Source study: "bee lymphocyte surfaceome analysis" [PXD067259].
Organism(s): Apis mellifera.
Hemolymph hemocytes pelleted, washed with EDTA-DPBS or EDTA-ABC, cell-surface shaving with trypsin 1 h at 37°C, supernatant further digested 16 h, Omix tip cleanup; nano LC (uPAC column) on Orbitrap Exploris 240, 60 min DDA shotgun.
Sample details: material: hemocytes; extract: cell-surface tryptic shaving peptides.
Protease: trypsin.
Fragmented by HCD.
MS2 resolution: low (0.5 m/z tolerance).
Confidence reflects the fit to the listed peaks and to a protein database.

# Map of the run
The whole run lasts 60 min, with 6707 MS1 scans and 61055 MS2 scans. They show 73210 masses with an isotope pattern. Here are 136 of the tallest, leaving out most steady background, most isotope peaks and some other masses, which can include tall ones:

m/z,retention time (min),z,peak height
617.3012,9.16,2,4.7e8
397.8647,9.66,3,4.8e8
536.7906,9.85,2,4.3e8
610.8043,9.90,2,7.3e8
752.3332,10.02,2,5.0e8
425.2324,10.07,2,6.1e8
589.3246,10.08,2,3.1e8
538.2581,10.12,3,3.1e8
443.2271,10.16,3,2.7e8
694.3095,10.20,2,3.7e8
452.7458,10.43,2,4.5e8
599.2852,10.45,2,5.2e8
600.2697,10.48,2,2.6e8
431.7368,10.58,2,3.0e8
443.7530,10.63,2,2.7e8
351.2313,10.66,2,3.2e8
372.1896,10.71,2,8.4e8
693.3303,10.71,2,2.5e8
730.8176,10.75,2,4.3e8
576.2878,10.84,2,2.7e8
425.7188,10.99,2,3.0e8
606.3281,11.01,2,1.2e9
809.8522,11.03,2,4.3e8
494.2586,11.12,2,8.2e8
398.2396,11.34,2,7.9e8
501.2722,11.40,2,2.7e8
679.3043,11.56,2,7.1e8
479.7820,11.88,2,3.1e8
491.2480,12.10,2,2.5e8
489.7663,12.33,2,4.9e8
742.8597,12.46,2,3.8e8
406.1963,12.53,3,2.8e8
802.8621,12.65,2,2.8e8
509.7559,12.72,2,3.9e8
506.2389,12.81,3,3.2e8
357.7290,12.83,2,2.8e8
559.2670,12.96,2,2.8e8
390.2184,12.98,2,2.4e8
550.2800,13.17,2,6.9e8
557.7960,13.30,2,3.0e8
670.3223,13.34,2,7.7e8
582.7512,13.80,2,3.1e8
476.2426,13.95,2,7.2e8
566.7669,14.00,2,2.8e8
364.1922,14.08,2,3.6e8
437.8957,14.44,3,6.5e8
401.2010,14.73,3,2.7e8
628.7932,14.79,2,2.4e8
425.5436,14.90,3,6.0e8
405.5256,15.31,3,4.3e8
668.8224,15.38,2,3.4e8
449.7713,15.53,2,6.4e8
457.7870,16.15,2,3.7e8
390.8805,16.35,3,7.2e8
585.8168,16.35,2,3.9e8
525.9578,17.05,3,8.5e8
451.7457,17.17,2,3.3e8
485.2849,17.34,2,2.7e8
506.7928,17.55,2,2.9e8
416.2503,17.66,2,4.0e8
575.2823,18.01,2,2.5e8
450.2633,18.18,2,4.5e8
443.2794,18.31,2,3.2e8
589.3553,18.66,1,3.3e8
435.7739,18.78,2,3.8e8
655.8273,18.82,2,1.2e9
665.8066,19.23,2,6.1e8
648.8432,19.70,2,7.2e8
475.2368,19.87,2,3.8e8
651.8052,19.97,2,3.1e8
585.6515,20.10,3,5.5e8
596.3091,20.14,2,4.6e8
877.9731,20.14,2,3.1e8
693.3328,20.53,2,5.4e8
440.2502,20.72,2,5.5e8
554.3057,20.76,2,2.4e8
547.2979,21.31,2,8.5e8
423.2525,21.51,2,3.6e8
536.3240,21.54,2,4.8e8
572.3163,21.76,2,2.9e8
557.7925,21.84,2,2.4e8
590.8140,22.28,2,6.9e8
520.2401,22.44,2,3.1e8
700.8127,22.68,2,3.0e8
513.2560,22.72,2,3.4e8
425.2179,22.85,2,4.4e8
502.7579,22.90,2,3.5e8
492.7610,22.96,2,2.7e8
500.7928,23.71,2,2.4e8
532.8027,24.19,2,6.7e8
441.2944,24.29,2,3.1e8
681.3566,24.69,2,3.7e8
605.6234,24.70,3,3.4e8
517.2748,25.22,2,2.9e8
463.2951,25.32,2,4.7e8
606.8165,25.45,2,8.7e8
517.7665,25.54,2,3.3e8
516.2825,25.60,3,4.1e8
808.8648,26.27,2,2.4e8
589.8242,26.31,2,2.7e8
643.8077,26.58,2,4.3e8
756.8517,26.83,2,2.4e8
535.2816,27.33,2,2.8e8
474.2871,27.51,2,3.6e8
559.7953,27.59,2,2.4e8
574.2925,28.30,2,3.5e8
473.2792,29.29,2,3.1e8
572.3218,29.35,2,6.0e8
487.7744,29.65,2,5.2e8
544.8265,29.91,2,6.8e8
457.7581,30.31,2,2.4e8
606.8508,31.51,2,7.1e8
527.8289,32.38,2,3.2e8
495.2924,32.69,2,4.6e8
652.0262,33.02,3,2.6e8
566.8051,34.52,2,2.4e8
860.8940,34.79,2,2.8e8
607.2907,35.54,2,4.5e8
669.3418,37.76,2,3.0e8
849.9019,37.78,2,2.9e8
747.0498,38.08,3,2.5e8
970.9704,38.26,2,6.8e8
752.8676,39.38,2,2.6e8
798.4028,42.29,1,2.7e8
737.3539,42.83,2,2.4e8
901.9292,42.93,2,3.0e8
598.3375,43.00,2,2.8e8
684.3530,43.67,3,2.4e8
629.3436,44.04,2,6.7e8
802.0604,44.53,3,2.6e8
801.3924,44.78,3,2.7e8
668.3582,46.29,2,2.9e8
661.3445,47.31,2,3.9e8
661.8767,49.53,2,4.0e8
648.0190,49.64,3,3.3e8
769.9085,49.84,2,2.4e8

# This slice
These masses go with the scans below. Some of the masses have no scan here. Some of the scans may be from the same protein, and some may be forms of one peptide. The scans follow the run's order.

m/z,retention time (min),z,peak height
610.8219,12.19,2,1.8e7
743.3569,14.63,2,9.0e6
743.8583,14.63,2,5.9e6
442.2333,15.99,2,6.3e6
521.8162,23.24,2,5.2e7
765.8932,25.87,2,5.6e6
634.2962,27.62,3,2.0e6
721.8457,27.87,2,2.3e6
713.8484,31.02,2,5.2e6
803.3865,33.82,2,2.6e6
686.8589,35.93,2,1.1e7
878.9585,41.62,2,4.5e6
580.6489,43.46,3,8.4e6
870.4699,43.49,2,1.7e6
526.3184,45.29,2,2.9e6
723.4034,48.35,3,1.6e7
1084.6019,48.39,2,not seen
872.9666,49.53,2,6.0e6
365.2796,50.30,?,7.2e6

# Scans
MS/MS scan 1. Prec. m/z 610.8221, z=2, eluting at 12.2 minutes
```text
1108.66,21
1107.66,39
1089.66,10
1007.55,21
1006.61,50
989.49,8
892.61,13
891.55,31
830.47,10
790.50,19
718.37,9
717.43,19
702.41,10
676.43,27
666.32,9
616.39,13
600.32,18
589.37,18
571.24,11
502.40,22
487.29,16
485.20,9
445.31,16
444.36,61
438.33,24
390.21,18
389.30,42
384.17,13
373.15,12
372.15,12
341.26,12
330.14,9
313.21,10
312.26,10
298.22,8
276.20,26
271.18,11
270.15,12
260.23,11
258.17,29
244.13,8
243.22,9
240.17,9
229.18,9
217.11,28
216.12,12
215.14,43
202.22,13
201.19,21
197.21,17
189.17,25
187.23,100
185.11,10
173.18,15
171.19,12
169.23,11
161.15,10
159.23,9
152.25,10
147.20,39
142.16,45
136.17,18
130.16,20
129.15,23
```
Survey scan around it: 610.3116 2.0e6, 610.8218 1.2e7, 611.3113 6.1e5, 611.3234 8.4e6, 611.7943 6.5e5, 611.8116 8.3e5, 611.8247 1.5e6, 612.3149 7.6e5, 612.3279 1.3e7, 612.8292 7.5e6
Fragment ions:
| m/z | ion |
|---|---|
| 147.20 | y1 +K |
| 276.20 | y2 +E |
| 389.30 | y3 +I |
| 502.40 | y4 +I |
| 589.37 | y5 +S |
| 676.43 | y6 +S |
| 790.50 | y7 +N |
| 891.55 | y8 +T |
| 1006.61 | y9 +D |
| 1107.66 | y10 +T |
| 215.14 | b2 +IT |
| 330.14 | b3 +D |
| 129.15 | y1-H2O |
| 258.17 | y2-H2O |
| 989.49 | y9-NH3 |
| 197.21 | b2-H2O |
| 312.26 | b3-H2O |
| 702.41 | b7-NH3 |
| 187.23 | a2 |
| 892.61 | y8 isotope |
| 1007.55 | y9 isotope |
| 1108.66 | y10 isotope |
Assignment: ITDTNSSIIEK
Confidence: near certain
From: Mitochondrial inner membrane protein OXA1L (408349, A0A7M7GYT5)

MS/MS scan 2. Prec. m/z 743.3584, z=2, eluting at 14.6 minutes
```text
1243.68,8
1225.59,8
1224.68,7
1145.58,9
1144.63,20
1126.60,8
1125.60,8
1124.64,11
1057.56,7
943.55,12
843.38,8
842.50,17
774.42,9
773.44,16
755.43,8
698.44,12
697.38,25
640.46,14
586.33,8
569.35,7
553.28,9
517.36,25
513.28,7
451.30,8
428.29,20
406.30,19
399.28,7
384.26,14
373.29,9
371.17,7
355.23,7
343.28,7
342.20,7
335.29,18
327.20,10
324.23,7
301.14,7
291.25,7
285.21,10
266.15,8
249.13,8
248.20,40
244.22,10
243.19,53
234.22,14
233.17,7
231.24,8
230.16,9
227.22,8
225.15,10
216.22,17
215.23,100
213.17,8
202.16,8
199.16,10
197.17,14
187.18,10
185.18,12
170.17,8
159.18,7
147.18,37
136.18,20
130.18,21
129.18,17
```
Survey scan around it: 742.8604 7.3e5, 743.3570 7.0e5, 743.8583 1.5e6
Fragment ions:
| m/z | ion |
|---|---|
| 147.18 | y1 +K |
| 234.22 | y2 +S |
| 335.29 | y3 +T |
| 406.30 | y4 +A |
| 553.28 | y5 +F |
| 640.46 | y6 +S |
| 755.43 | y7 +D |
| 842.50 | y8 +S |
| 943.55 | y9 +T |
| 1057.56 | y10 +N |
| 1144.63 | y11 +S |
| 1243.68 | y12 +V |
| 243.19 | b2 +EI |
| 342.20 | b3 +V |
| 129.18 | y1-H2O |
| 130.18 | y1-NH3 |
| 225.15 | b2-H2O |
| 324.23 | b3-H2O |
| 215.23 | a2 |
| 1224.68 | a12 |
| 843.38 | y8 isotope |
| 1145.58 | y11 isotope |
Assignment: EIVSNTSDSFATSK
Confidence: near certain
From: Mitochondrial inner membrane protein OXA1L (408349, A0A7M7GYT5)

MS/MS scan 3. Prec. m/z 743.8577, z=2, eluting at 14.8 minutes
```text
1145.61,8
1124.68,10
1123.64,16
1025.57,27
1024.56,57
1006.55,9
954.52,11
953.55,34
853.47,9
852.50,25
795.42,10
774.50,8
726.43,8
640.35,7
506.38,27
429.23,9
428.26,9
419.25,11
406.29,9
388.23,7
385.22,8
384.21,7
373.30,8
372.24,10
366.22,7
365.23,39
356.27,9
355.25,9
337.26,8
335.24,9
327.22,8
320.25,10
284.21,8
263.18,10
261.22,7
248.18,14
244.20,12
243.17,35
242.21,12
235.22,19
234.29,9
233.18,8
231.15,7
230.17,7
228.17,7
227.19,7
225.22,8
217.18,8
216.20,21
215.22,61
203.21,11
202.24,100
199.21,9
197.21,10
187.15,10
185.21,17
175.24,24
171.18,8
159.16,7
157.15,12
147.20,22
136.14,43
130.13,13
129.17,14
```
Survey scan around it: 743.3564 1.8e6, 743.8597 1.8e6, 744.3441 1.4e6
Fragment ions:
| m/z | ion |
|---|---|
| 147.20 | y1 +K |
| 234.29 | y2 +S |
| 335.24 | y3 +T |
| 406.29 | y4 +A |
| 640.35 | y6 +SF |
| 243.17 | b2 +EI |
| 129.17 | y1-H2O |
| 388.23 | y4-H2O |
| 225.22 | b2-H2O |
| 215.22 | a2 |
Assignment: EIVSNTSDSFATSK selected as M+1
Confidence: near certain
From: Mitochondrial inner membrane protein OXA1L (408349, A0A7M7GYT5)

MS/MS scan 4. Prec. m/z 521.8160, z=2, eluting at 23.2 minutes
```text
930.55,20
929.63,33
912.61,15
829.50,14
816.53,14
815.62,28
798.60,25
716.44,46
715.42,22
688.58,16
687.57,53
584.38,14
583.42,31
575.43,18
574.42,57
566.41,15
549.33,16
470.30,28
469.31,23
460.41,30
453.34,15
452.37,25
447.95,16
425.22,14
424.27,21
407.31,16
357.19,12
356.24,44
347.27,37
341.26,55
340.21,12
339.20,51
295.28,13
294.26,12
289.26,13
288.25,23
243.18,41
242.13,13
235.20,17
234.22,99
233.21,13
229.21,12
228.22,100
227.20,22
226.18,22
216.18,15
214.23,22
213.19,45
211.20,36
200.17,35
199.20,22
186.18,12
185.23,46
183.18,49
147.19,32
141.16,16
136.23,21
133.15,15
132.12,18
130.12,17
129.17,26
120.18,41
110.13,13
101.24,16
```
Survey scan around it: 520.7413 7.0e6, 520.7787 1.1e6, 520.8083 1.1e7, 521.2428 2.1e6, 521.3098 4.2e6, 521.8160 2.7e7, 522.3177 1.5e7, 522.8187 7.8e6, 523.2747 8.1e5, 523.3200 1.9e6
Fragment ions:
| m/z | ion |
|---|---|
| 147.19 | y1 +K |
| 234.22 | y2 +S |
| 347.27 | y3 +I |
| 460.41 | y4 +L |
| 574.42 | y5 +N |
| 687.57 | y6 +L |
| 815.62 | y7 +Q |
| 929.63 | y8 +N |
| 228.22 | b2 +IN |
| 356.24 | b3 +Q |
| 469.31 | b4 +L |
| 583.42 | b5 +N |
| 129.17 | y1-H2O |
| 216.18 | y2-H2O |
| 798.60 | y7-NH3 |
| 912.61 | y8-NH3 |
| 211.20 | b2-NH3 |
| 339.20 | b3-NH3 |
| 452.37 | b4-NH3 |
| 566.41 | b5-NH3 |
| 200.17 | a2 |
| 357.19 | b3 isotope |
| 575.43 | y5 isotope |
| 584.38 | b5 isotope |
| 688.58 | y6 isotope |
| 816.53 | y7 isotope |
| 930.55 | y8 isotope |
Assignment: INQLNLISK
Confidence: near certain
From: Cytochrome c oxidase subunit 2 (COX2, A0A0S2LT58)

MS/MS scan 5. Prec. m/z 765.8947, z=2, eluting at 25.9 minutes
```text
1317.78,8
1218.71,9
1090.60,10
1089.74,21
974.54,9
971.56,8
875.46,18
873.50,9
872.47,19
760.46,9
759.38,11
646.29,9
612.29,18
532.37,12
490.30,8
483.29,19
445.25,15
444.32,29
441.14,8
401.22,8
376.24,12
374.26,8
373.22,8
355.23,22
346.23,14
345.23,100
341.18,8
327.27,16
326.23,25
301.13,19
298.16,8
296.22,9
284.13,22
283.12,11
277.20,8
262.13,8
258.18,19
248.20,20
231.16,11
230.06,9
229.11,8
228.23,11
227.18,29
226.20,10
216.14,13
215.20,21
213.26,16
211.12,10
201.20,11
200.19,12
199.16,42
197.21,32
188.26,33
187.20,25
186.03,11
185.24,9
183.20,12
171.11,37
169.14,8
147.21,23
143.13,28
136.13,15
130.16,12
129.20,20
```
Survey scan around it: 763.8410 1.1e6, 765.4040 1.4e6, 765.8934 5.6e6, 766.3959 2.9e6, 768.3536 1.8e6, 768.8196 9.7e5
Fragment ions:
| m/z | ion |
|---|---|
| 147.21 | y1 +K |
| 248.20 | y2 +T |
| 345.23 | y3 +P |
| 444.32 | y4 +V |
| 1089.74 | y10 |
| 1218.71 | y11 +E |
| 216.14 | b2 +NT |
| 974.54 | b9 |
| 129.20 | y1-H2O |
| 231.16 | y2-NH3 |
| 199.16 | b2-NH3 |
| 296.22 | b3-NH3 |
| 188.26 | a2 |
| 1090.60 | y10 isotope |
Assignment: NTPEGAQEFIVPTK
Confidence: near certain
From: Aspartate--tRNA ligase, mitochondrial (LOC725136, A0A7M7SQH0)

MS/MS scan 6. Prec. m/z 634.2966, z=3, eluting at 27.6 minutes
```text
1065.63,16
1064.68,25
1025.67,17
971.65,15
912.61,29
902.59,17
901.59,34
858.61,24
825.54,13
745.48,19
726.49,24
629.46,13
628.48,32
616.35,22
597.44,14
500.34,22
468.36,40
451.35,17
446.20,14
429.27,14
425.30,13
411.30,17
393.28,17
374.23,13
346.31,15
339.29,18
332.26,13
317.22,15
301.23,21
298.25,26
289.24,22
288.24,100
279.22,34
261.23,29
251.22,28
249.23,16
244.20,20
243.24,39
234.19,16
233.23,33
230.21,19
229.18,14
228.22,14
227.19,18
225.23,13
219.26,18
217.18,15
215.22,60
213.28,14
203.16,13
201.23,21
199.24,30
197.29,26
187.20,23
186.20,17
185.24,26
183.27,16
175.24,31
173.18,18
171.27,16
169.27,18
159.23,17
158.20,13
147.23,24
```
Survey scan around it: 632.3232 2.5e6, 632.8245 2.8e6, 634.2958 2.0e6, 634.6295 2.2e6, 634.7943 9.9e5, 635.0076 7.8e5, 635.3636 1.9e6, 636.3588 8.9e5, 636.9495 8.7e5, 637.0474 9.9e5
Fragment ions:
| m/z | ion |
|---|---|
| 175.24 | y1 +R |
| 288.24 | y2 +L |
| 500.34 | y4 +PD |
| 628.48 | y5 +K |
| 901.59 | y8 +GTD |
| 451.35 | y8++ |
| 1064.68 | y9 +Y |
| 279.22 | b2 +YD |
| 393.28 | b3 +N |
| 158.20 | y1-NH3 |
| 726.49 | y6-NH3 |
| 261.23 | b2-H2O |
| 251.22 | a2 |
| 629.46 | y5 isotope |
| 902.59 | y8 isotope |
| 1065.63 | y9 isotope |
Assignment: YDNAMELYGTDKPDLR
Confidence: near certain
From: Aspartate--tRNA ligase, mitochondrial (LOC725136, A0A7M7SQH0)

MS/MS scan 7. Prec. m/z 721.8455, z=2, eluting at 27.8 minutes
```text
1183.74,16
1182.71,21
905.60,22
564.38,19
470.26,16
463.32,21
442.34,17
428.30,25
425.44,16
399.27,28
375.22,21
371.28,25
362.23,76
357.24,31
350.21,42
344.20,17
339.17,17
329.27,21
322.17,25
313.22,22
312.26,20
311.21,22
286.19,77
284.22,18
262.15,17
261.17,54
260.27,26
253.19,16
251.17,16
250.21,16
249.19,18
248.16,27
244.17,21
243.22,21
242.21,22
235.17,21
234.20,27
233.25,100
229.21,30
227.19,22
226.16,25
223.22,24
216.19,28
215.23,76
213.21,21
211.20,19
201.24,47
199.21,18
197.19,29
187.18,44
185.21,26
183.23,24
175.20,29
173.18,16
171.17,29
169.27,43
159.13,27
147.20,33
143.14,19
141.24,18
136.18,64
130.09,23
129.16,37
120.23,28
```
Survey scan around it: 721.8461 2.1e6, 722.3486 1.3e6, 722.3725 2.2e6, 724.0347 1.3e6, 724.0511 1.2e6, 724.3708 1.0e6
Fragment ions:
| m/z | ion |
|---|---|
| 175.20 | y1 +R |
| 322.17 | y2 +F |
| 564.38 | y4 +NQ |
| 339.17 | y5++ +L |
| 905.60 | y7 +NN |
| 1182.71 | y9 +NY |
| 261.17 | b2 +M[Oxidation]L |
| 375.22 | b3 +N |
| 357.24 | b3-H2O |
| 233.25 | a2 |
| 136.18 | Imm-Y |
| 1183.74 | y9 isotope |
Assignment: M[Oxidation]LNYNNLNQFR
Confidence: near certain
From: Cytochrome c oxidase subunit 2 (COX2, A0A0S2LT58)

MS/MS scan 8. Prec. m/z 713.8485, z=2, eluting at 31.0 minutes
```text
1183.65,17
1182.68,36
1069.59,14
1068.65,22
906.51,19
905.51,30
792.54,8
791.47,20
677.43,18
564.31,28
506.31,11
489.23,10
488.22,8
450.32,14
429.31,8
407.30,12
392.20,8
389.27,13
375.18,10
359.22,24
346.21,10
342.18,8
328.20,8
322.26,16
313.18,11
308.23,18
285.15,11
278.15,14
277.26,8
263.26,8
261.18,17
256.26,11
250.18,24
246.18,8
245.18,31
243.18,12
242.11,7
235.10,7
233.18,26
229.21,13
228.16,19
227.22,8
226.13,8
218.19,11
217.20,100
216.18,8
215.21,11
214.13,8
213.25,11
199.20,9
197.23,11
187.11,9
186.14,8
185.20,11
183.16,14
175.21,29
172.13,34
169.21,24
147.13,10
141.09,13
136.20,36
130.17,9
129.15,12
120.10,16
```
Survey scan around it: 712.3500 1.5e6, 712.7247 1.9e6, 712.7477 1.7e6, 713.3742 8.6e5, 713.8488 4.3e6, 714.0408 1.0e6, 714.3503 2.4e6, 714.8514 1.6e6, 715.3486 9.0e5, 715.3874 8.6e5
Compared with scan 7, the neutral mass is about 15.99 Da lighter. Recurring here: that scan's y1, y2, y4, y7 and y9. Moved by the same mass: that scan's b2 to 245.18, b3 to 359.22.
Fragment ions:
| m/z | ion |
|---|---|
| 175.21 | y1 +R |
| 322.26 | y2 +F |
| 450.32 | y3 +Q |
| 564.31 | y4 +N |
| 677.43 | y5 +L |
| 791.47 | y6 +N |
| 905.51 | y7 +N |
| 1068.65 | y8 +Y |
| 1182.68 | y9 +N |
| 245.18 | b2 +ML |
| 359.22 | b3 +N |
| 227.22 | b2-H2O |
| 342.18 | b3-NH3 |
| 217.20 | a2 |
| 120.10 | Imm-F |
| 136.20 | Imm-Y |
| 792.54 | y6 isotope |
| 906.51 | y7 isotope |
| 1069.59 | y8 isotope |
| 1183.65 | y9 isotope |
Assignment: MLNYNNLNQFR
Confidence: near certain
From: Cytochrome c oxidase subunit 2 (COX2, A0A0S2LT58)

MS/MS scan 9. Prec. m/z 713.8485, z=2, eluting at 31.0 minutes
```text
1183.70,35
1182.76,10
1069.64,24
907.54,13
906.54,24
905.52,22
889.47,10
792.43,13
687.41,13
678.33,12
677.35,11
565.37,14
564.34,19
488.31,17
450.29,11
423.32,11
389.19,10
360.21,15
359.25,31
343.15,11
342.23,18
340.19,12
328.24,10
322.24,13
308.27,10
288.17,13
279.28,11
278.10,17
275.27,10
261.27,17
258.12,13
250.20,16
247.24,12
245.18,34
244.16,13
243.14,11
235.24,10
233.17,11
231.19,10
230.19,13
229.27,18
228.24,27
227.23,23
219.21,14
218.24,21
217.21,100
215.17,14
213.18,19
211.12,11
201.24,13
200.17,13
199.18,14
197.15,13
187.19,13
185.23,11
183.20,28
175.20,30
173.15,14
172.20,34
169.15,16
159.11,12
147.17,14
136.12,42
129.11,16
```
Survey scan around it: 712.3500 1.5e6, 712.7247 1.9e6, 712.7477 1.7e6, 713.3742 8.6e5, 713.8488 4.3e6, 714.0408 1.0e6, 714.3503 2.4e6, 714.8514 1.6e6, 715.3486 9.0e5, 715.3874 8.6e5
Same precursor as scan 8 and at about the same time. The peaks in common include scan 8's b3, y1, y2, y3, y4, y5, y7 and y9.
Fragment ions:
| m/z | ion |
|---|---|
| 175.20 | y1 +R |
| 322.24 | y2 +F |
| 450.29 | y3 +Q |
| 564.34 | y4 +N |
| 677.35 | y5 +L |
| 905.52 | y7 +NN |
| 1182.76 | y9 +NY |
| 245.18 | b2 +ML |
| 359.25 | b3 +N |
| 227.23 | b2-H2O |
| 342.23 | b3-NH3 |
| 217.21 | a2 |
| 136.12 | Imm-Y |
Assignment: MLNYNNLNQFR
Confidence: near certain
From: Cytochrome c oxidase subunit 2 (COX2, A0A0S2LT58)

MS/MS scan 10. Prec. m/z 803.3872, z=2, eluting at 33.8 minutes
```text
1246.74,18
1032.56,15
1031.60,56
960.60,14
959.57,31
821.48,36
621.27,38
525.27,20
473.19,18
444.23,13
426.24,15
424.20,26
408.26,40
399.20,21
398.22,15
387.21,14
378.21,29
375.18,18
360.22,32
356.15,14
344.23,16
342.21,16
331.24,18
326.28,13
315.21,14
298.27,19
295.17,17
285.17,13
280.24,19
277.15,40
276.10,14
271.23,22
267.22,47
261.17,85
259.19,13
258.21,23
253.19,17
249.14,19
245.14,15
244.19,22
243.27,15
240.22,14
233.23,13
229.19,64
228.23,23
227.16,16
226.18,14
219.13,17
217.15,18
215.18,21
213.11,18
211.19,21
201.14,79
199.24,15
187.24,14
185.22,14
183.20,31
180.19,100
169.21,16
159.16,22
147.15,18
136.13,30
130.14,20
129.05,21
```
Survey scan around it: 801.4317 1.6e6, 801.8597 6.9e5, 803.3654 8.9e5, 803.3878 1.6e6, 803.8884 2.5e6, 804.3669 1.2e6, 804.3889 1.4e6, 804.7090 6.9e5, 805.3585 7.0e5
Fragment ions:
| m/z | ion |
|---|---|
| 147.15 | y1 +K |
| 276.10 | y2 +E |
| 621.27 | y5 +SEE |
| 821.48 | y7 +SI |
| 1031.60 | y9 +PI |
| 1246.74 | y12 +SGA |
| 229.19 | b2 +DL |
| 360.22 | b3 +M |
| 258.21 | y2-H2O |
| 387.21 | y3-H2O |
| 211.19 | b2-H2O |
| 342.21 | b3-H2O |
| 201.14 | a2 |
| 1032.56 | y9 isotope |
Assignment: DLMSGAPISISEEEK
Confidence: near certain
From: Aspartate--tRNA ligase, mitochondrial (LOC725136, A0A7M7SQH0)

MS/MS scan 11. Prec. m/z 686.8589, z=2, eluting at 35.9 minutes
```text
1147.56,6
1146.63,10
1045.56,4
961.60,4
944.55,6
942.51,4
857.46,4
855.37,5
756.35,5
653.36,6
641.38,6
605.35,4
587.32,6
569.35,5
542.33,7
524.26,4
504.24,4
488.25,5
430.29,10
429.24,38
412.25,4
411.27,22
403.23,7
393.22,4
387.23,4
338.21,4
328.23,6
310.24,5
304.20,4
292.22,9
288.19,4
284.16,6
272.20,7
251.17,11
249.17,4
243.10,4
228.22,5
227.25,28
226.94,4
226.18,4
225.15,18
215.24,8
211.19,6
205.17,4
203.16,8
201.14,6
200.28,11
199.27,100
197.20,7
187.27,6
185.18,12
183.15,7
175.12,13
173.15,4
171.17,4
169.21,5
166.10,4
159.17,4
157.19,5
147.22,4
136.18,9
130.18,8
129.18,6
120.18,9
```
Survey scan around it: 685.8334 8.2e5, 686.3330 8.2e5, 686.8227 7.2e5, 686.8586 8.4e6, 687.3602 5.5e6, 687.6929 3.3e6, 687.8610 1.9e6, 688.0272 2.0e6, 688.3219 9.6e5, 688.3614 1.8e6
Fragment ions:
| m/z | ion |
|---|---|
| 205.17 | y1 +W |
| 292.22 | y2 +S |
| 542.33 | y4 +IH |
| 641.38 | y5 +V |
| 756.35 | y6 +D |
| 857.46 | y7 +T |
| 1045.56 | y9 +TS |
| 1146.63 | y10 +T |
| 227.25 | b2 +LI |
| 328.23 | b3 +T |
| 524.26 | y4-H2O |
| 310.24 | b3-H2O |
| 199.27 | a2 |
| 411.27 | b4-H2O or y3-H2O |
| 429.24 | y3 or b4 |
| 159.17 | Imm-W |
| 1147.56 | y10 isotope |
Assignment: LITTSTDVIHSW
Confidence: near certain
From: Cytochrome c oxidase subunit 2 (COX2, A0A0S2LT58)

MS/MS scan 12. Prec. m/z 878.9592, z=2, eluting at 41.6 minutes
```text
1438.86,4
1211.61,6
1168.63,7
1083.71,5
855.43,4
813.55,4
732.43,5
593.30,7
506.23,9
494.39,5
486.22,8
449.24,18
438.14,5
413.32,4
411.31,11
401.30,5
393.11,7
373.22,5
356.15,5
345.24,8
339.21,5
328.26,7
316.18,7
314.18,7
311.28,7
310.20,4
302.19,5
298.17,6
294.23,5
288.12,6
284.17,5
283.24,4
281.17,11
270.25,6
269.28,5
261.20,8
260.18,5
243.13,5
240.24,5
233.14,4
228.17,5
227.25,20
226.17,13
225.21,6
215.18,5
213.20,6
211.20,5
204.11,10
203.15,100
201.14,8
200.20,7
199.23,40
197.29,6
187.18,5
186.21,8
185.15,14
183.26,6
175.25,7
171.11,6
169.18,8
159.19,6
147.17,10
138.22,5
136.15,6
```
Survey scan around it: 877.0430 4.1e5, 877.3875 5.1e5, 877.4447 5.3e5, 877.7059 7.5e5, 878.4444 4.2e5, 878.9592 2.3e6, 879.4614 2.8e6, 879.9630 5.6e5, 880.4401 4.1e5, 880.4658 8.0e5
Fragment ions:
| m/z | ion |
|---|---|
| 203.15 | y2 +PS |
| 302.19 | y3 +V |
| 227.25 | b2 +LI |
| 328.26 | b3 +T |
| 732.43 | b7 |
| 1168.63 | b11 |
| 185.15 | y2-H2O |
| 284.17 | y3-H2O |
| 310.20 | b3-H2O |
| 411.31 | b4-H2O |
| 199.23 | a2 |
| 401.30 | a4 |
| 159.19 | Imm-W |
Assignment: LITTSTDVIHSWTVPS
Confidence: very likely
From: Cytochrome c oxidase subunit 2 (COX2, A0A0S2LT58)

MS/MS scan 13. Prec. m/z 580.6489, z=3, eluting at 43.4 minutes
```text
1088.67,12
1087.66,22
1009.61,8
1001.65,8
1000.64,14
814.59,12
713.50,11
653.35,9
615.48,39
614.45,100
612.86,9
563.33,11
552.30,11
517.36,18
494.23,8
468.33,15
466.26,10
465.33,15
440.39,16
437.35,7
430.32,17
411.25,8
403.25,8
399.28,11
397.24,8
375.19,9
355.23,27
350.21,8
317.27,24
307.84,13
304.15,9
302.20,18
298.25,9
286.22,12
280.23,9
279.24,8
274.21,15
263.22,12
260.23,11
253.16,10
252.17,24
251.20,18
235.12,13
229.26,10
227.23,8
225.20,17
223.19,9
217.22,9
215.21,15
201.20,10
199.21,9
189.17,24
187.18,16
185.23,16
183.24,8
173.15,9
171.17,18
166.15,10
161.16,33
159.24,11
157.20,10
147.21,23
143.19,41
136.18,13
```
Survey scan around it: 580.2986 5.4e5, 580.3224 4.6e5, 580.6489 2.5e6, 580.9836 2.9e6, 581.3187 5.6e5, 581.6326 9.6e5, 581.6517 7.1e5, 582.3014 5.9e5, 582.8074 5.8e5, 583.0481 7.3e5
Fragment ions:
| m/z | ion |
|---|---|
| 147.21 | y1 +K |
| 260.23 | y2 +I |
| 317.27 | y3 +G |
| 430.32 | y4 +L |
| 517.36 | y5 +S |
| 614.45 | y6 +P |
| 307.84 | y6++ |
| 713.50 | y7 +V |
| 814.59 | y8 +T |
| 1000.64 | y9 +W |
| 1087.66 | y10 +S |
| 189.17 | b2 +ST |
| 304.15 | b3 +D |
| 403.25 | b4 +V |
| 653.35 | b6 +IH |
| 171.17 | b2-H2O |
| 1009.61 | b9-H2O |
| 161.16 | a2 |
| 159.24 | Imm-W |
| 615.48 | y6 isotope |
| 1001.65 | y9 isotope |
| 1088.67 | y10 isotope |
Assignment: STDVIHSWTVPSLGIK
Confidence: near certain
From: Cytochrome c oxidase subunit 2 (COX2, A0A0S2LT58)

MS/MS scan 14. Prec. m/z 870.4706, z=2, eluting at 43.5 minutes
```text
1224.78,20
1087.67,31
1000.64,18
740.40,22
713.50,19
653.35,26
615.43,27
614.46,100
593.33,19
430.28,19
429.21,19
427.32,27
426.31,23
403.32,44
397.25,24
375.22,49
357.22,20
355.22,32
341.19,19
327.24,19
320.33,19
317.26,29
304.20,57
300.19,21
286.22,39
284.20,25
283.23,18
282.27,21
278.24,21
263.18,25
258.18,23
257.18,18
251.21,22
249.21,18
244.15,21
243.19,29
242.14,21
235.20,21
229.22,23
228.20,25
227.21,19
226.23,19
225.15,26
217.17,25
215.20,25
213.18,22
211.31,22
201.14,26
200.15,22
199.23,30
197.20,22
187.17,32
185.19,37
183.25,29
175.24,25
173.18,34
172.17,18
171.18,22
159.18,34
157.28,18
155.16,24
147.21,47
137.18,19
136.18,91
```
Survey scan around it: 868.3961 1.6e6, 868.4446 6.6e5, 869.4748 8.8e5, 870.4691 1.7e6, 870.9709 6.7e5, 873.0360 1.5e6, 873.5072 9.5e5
The same neutral mass as scan 13, in a different charge state and at about the same time. Recurring here: that scan's b4, b6, y1, y3, y6, y7, y9 and y10.
Fragment ions:
| m/z | ion |
|---|---|
| 147.21 | y1 +K |
| 317.26 | y3 +GI |
| 614.46 | y6 +PSL |
| 713.50 | y7 +V |
| 1000.64 | y9 +WT |
| 1087.67 | y10 +S |
| 1224.78 | y11 +H |
| 304.20 | b3 +STD |
| 403.32 | b4 +V |
| 653.35 | b6 +IH |
| 740.40 | b7 +S |
| 171.18 | b2-H2O |
| 286.22 | b3-H2O |
| 375.22 | a4 |
| 159.18 | Imm-W |
| 615.43 | y6 isotope |
Assignment: STDVIHSWTVPSLGIK
Confidence: near certain
From: Cytochrome c oxidase subunit 2 (COX2, A0A0S2LT58)

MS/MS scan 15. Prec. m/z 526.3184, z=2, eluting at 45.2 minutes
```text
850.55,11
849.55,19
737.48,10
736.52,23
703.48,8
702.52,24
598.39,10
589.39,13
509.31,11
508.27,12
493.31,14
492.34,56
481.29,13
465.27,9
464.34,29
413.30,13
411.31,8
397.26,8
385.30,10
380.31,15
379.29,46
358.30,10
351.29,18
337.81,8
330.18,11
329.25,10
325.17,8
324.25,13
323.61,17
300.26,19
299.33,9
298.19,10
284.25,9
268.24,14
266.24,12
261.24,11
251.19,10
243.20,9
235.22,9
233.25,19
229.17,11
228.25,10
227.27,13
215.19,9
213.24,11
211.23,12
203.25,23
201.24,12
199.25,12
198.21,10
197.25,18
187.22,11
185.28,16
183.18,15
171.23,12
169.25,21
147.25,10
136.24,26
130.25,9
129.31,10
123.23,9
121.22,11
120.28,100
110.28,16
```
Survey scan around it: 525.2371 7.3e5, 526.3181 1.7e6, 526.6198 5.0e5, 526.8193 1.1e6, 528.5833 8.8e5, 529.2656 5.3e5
Fragment ions:
| m/z | ion |
|---|---|
| 203.25 | y2 +IA |
| 171.23 | b2 +IG |
| 379.29 | b4 +AH |
| 492.34 | b5 +I |
| 589.39 | b6 +P |
| 702.52 | b7 +I |
| 849.55 | b8 +F |
| 351.29 | a4 |
| 110.28 | Imm-H |
| 120.28 | Imm-F |
| 380.31 | b4 isotope |
| 493.31 | b5 isotope |
| 703.48 | b7 isotope |
| 850.55 | b8 isotope |
Assignment: IGAHIPIFIA
Confidence: near certain
From: Mitochondrial inner membrane protein OXA1L (408349, A0A7M7GYT5)

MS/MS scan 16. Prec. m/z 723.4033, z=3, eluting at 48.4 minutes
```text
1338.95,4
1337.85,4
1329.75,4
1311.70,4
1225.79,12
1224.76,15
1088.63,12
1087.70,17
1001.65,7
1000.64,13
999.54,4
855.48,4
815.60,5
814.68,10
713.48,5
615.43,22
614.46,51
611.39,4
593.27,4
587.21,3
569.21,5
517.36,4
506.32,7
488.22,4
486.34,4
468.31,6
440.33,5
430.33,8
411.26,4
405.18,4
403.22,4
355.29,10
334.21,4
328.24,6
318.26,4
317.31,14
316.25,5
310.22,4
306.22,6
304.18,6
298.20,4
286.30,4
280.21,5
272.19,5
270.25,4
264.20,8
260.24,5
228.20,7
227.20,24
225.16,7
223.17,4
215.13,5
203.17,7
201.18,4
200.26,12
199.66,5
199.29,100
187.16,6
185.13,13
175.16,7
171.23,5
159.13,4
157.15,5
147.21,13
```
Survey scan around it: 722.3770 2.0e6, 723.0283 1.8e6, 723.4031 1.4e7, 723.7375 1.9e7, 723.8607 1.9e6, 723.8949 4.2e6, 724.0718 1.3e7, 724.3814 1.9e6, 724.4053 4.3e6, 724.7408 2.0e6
Against scan 12, the neutral mass is about 411.28 Da heavier. Recurring here: scan 12's b2 and b3. Shifted by that mass: scan 12's y2 to 614.46 (y6 here), y3 to 713.48 (y7 here).
Fragment ions:
| m/z | ion |
|---|---|
| 147.21 | y1 +K |
| 260.24 | y2 +I |
| 317.31 | y3 +G |
| 430.33 | y4 +L |
| 517.36 | y5 +S |
| 614.46 | y6 +P |
| 713.48 | y7 +V |
| 814.68 | y8 +T |
| 1000.64 | y9 +W |
| 1087.70 | y10 +S |
| 1224.76 | y11 +H |
| 1337.85 | y12 +I |
| 227.20 | b2 +LI |
| 328.24 | b3 +T |
| 310.22 | b3-H2O |
| 411.26 | b4-H2O |
| 199.29 | a2 |
| 159.13 | Imm-W |
| 615.43 | y6 isotope |
| 815.60 | y8 isotope |
| 1001.65 | y9 isotope |
| 1088.63 | y10 isotope |
| 1225.79 | y11 isotope |
Assignment: LITTSTDVIHSWTVPSLGIK
Confidence: near certain
From: Cytochrome c oxidase subunit 2 (COX2, A0A0S2LT58)

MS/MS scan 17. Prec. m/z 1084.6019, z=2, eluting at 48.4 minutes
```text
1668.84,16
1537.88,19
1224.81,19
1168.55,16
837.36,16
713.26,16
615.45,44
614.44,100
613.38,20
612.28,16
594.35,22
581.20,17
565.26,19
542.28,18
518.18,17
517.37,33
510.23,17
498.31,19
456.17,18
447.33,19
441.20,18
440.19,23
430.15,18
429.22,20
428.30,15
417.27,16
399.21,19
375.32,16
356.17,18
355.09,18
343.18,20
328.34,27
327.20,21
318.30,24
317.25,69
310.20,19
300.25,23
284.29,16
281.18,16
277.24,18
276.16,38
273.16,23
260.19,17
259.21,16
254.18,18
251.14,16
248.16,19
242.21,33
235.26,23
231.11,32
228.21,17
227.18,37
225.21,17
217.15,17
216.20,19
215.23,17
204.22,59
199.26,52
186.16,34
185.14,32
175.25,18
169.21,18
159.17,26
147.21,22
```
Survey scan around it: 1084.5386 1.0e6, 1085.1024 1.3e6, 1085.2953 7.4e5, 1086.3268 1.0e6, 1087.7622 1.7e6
Same neutral mass as scan 16, at another charge and at about the same time. The peaks in common include that scan's b2, b3, y1, y2, y3, y5, y6 and y11.
Fragment ions:
| m/z | ion |
|---|---|
| 147.21 | y1 +K |
| 260.19 | y2 +I |
| 317.25 | y3 +G |
| 517.37 | y5 +SL |
| 614.44 | y6 +P |
| 1224.81 | y11 |
| 227.18 | b2 +LI |
| 328.34 | b3 +T |
| 429.22 | b4 +T |
| 1168.55 | b11 |
| 242.21 | y2-H2O |
| 310.20 | b3-H2O |
| 498.31 | b5-H2O |
| 199.26 | a2 |
| 300.25 | a3 or y3-NH3 |
| 159.17 | Imm-W |
| 615.45 | y6 isotope |
Assignment: LITTSTDVIHSWTVPSLGIK
Confidence: near certain
From: Cytochrome c oxidase subunit 2 (COX2, A0A0S2LT58)

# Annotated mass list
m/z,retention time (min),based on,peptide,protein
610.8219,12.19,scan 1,ITDTNSSIIEK,Mitochondrial inner membrane protein OXA1L (A0A7M7GYT5)
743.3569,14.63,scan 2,EIVSNTSDSFATSK,Mitochondrial inner membrane protein OXA1L (A0A7M7GYT5)
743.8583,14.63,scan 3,EIVSNTSDSFATSK selected as M+1,Mitochondrial inner membrane protein OXA1L (A0A7M7GYT5)
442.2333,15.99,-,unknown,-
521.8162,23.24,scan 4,INQLNLISK,COX2
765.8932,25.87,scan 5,NTPEGAQEFIVPTK,"Aspartate--tRNA ligase, mitochondrial (A0A7M7SQH0)"
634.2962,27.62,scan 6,YDNAMELYGTDKPDLR,"Aspartate--tRNA ligase, mitochondrial (A0A7M7SQH0)"
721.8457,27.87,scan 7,M[Oxidation]LNYNNLNQFR,COX2
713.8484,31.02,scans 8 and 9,MLNYNNLNQFR,COX2
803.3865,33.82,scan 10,DLMSGAPISISEEEK,"Aspartate--tRNA ligase, mitochondrial (A0A7M7SQH0)"
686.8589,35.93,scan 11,LITTSTDVIHSW,COX2
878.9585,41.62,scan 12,LITTSTDVIHSWTVPS,COX2
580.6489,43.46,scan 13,STDVIHSWTVPSLGIK,COX2
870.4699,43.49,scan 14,STDVIHSWTVPSLGIK,COX2
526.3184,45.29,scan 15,IGAHIPIFIA,Mitochondrial inner membrane protein OXA1L (A0A7M7GYT5)
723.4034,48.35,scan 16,LITTSTDVIHSWTVPSLGIK,COX2
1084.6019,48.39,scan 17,LITTSTDVIHSWTVPSLGIK,COX2
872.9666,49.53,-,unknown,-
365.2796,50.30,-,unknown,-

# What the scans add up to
- Scans 1, 2, 3 and 15: 3 peptides of Mitochondrial inner membrane protein OXA1L (408349, A0A7M7GYT5). These scans cover residues 70-94 and 235-244 of its 432 residues.
- Scans 4, 7, 8, 9, 11, 12, 13, 14, 16 and 17: 6 peptides of Cytochrome c oxidase subunit 2 (COX2, A0A0S2LT58). These scans cover residues 122-132, 150-169 and 177-185 of its 225 residues.
- Scans 5, 6 and 10: 3 peptides of Aspartate--tRNA ligase, mitochondrial (LOC725136, A0A7M7SQH0). These scans cover residues 179-192, 282-297 and 564-578 of its 588 residues.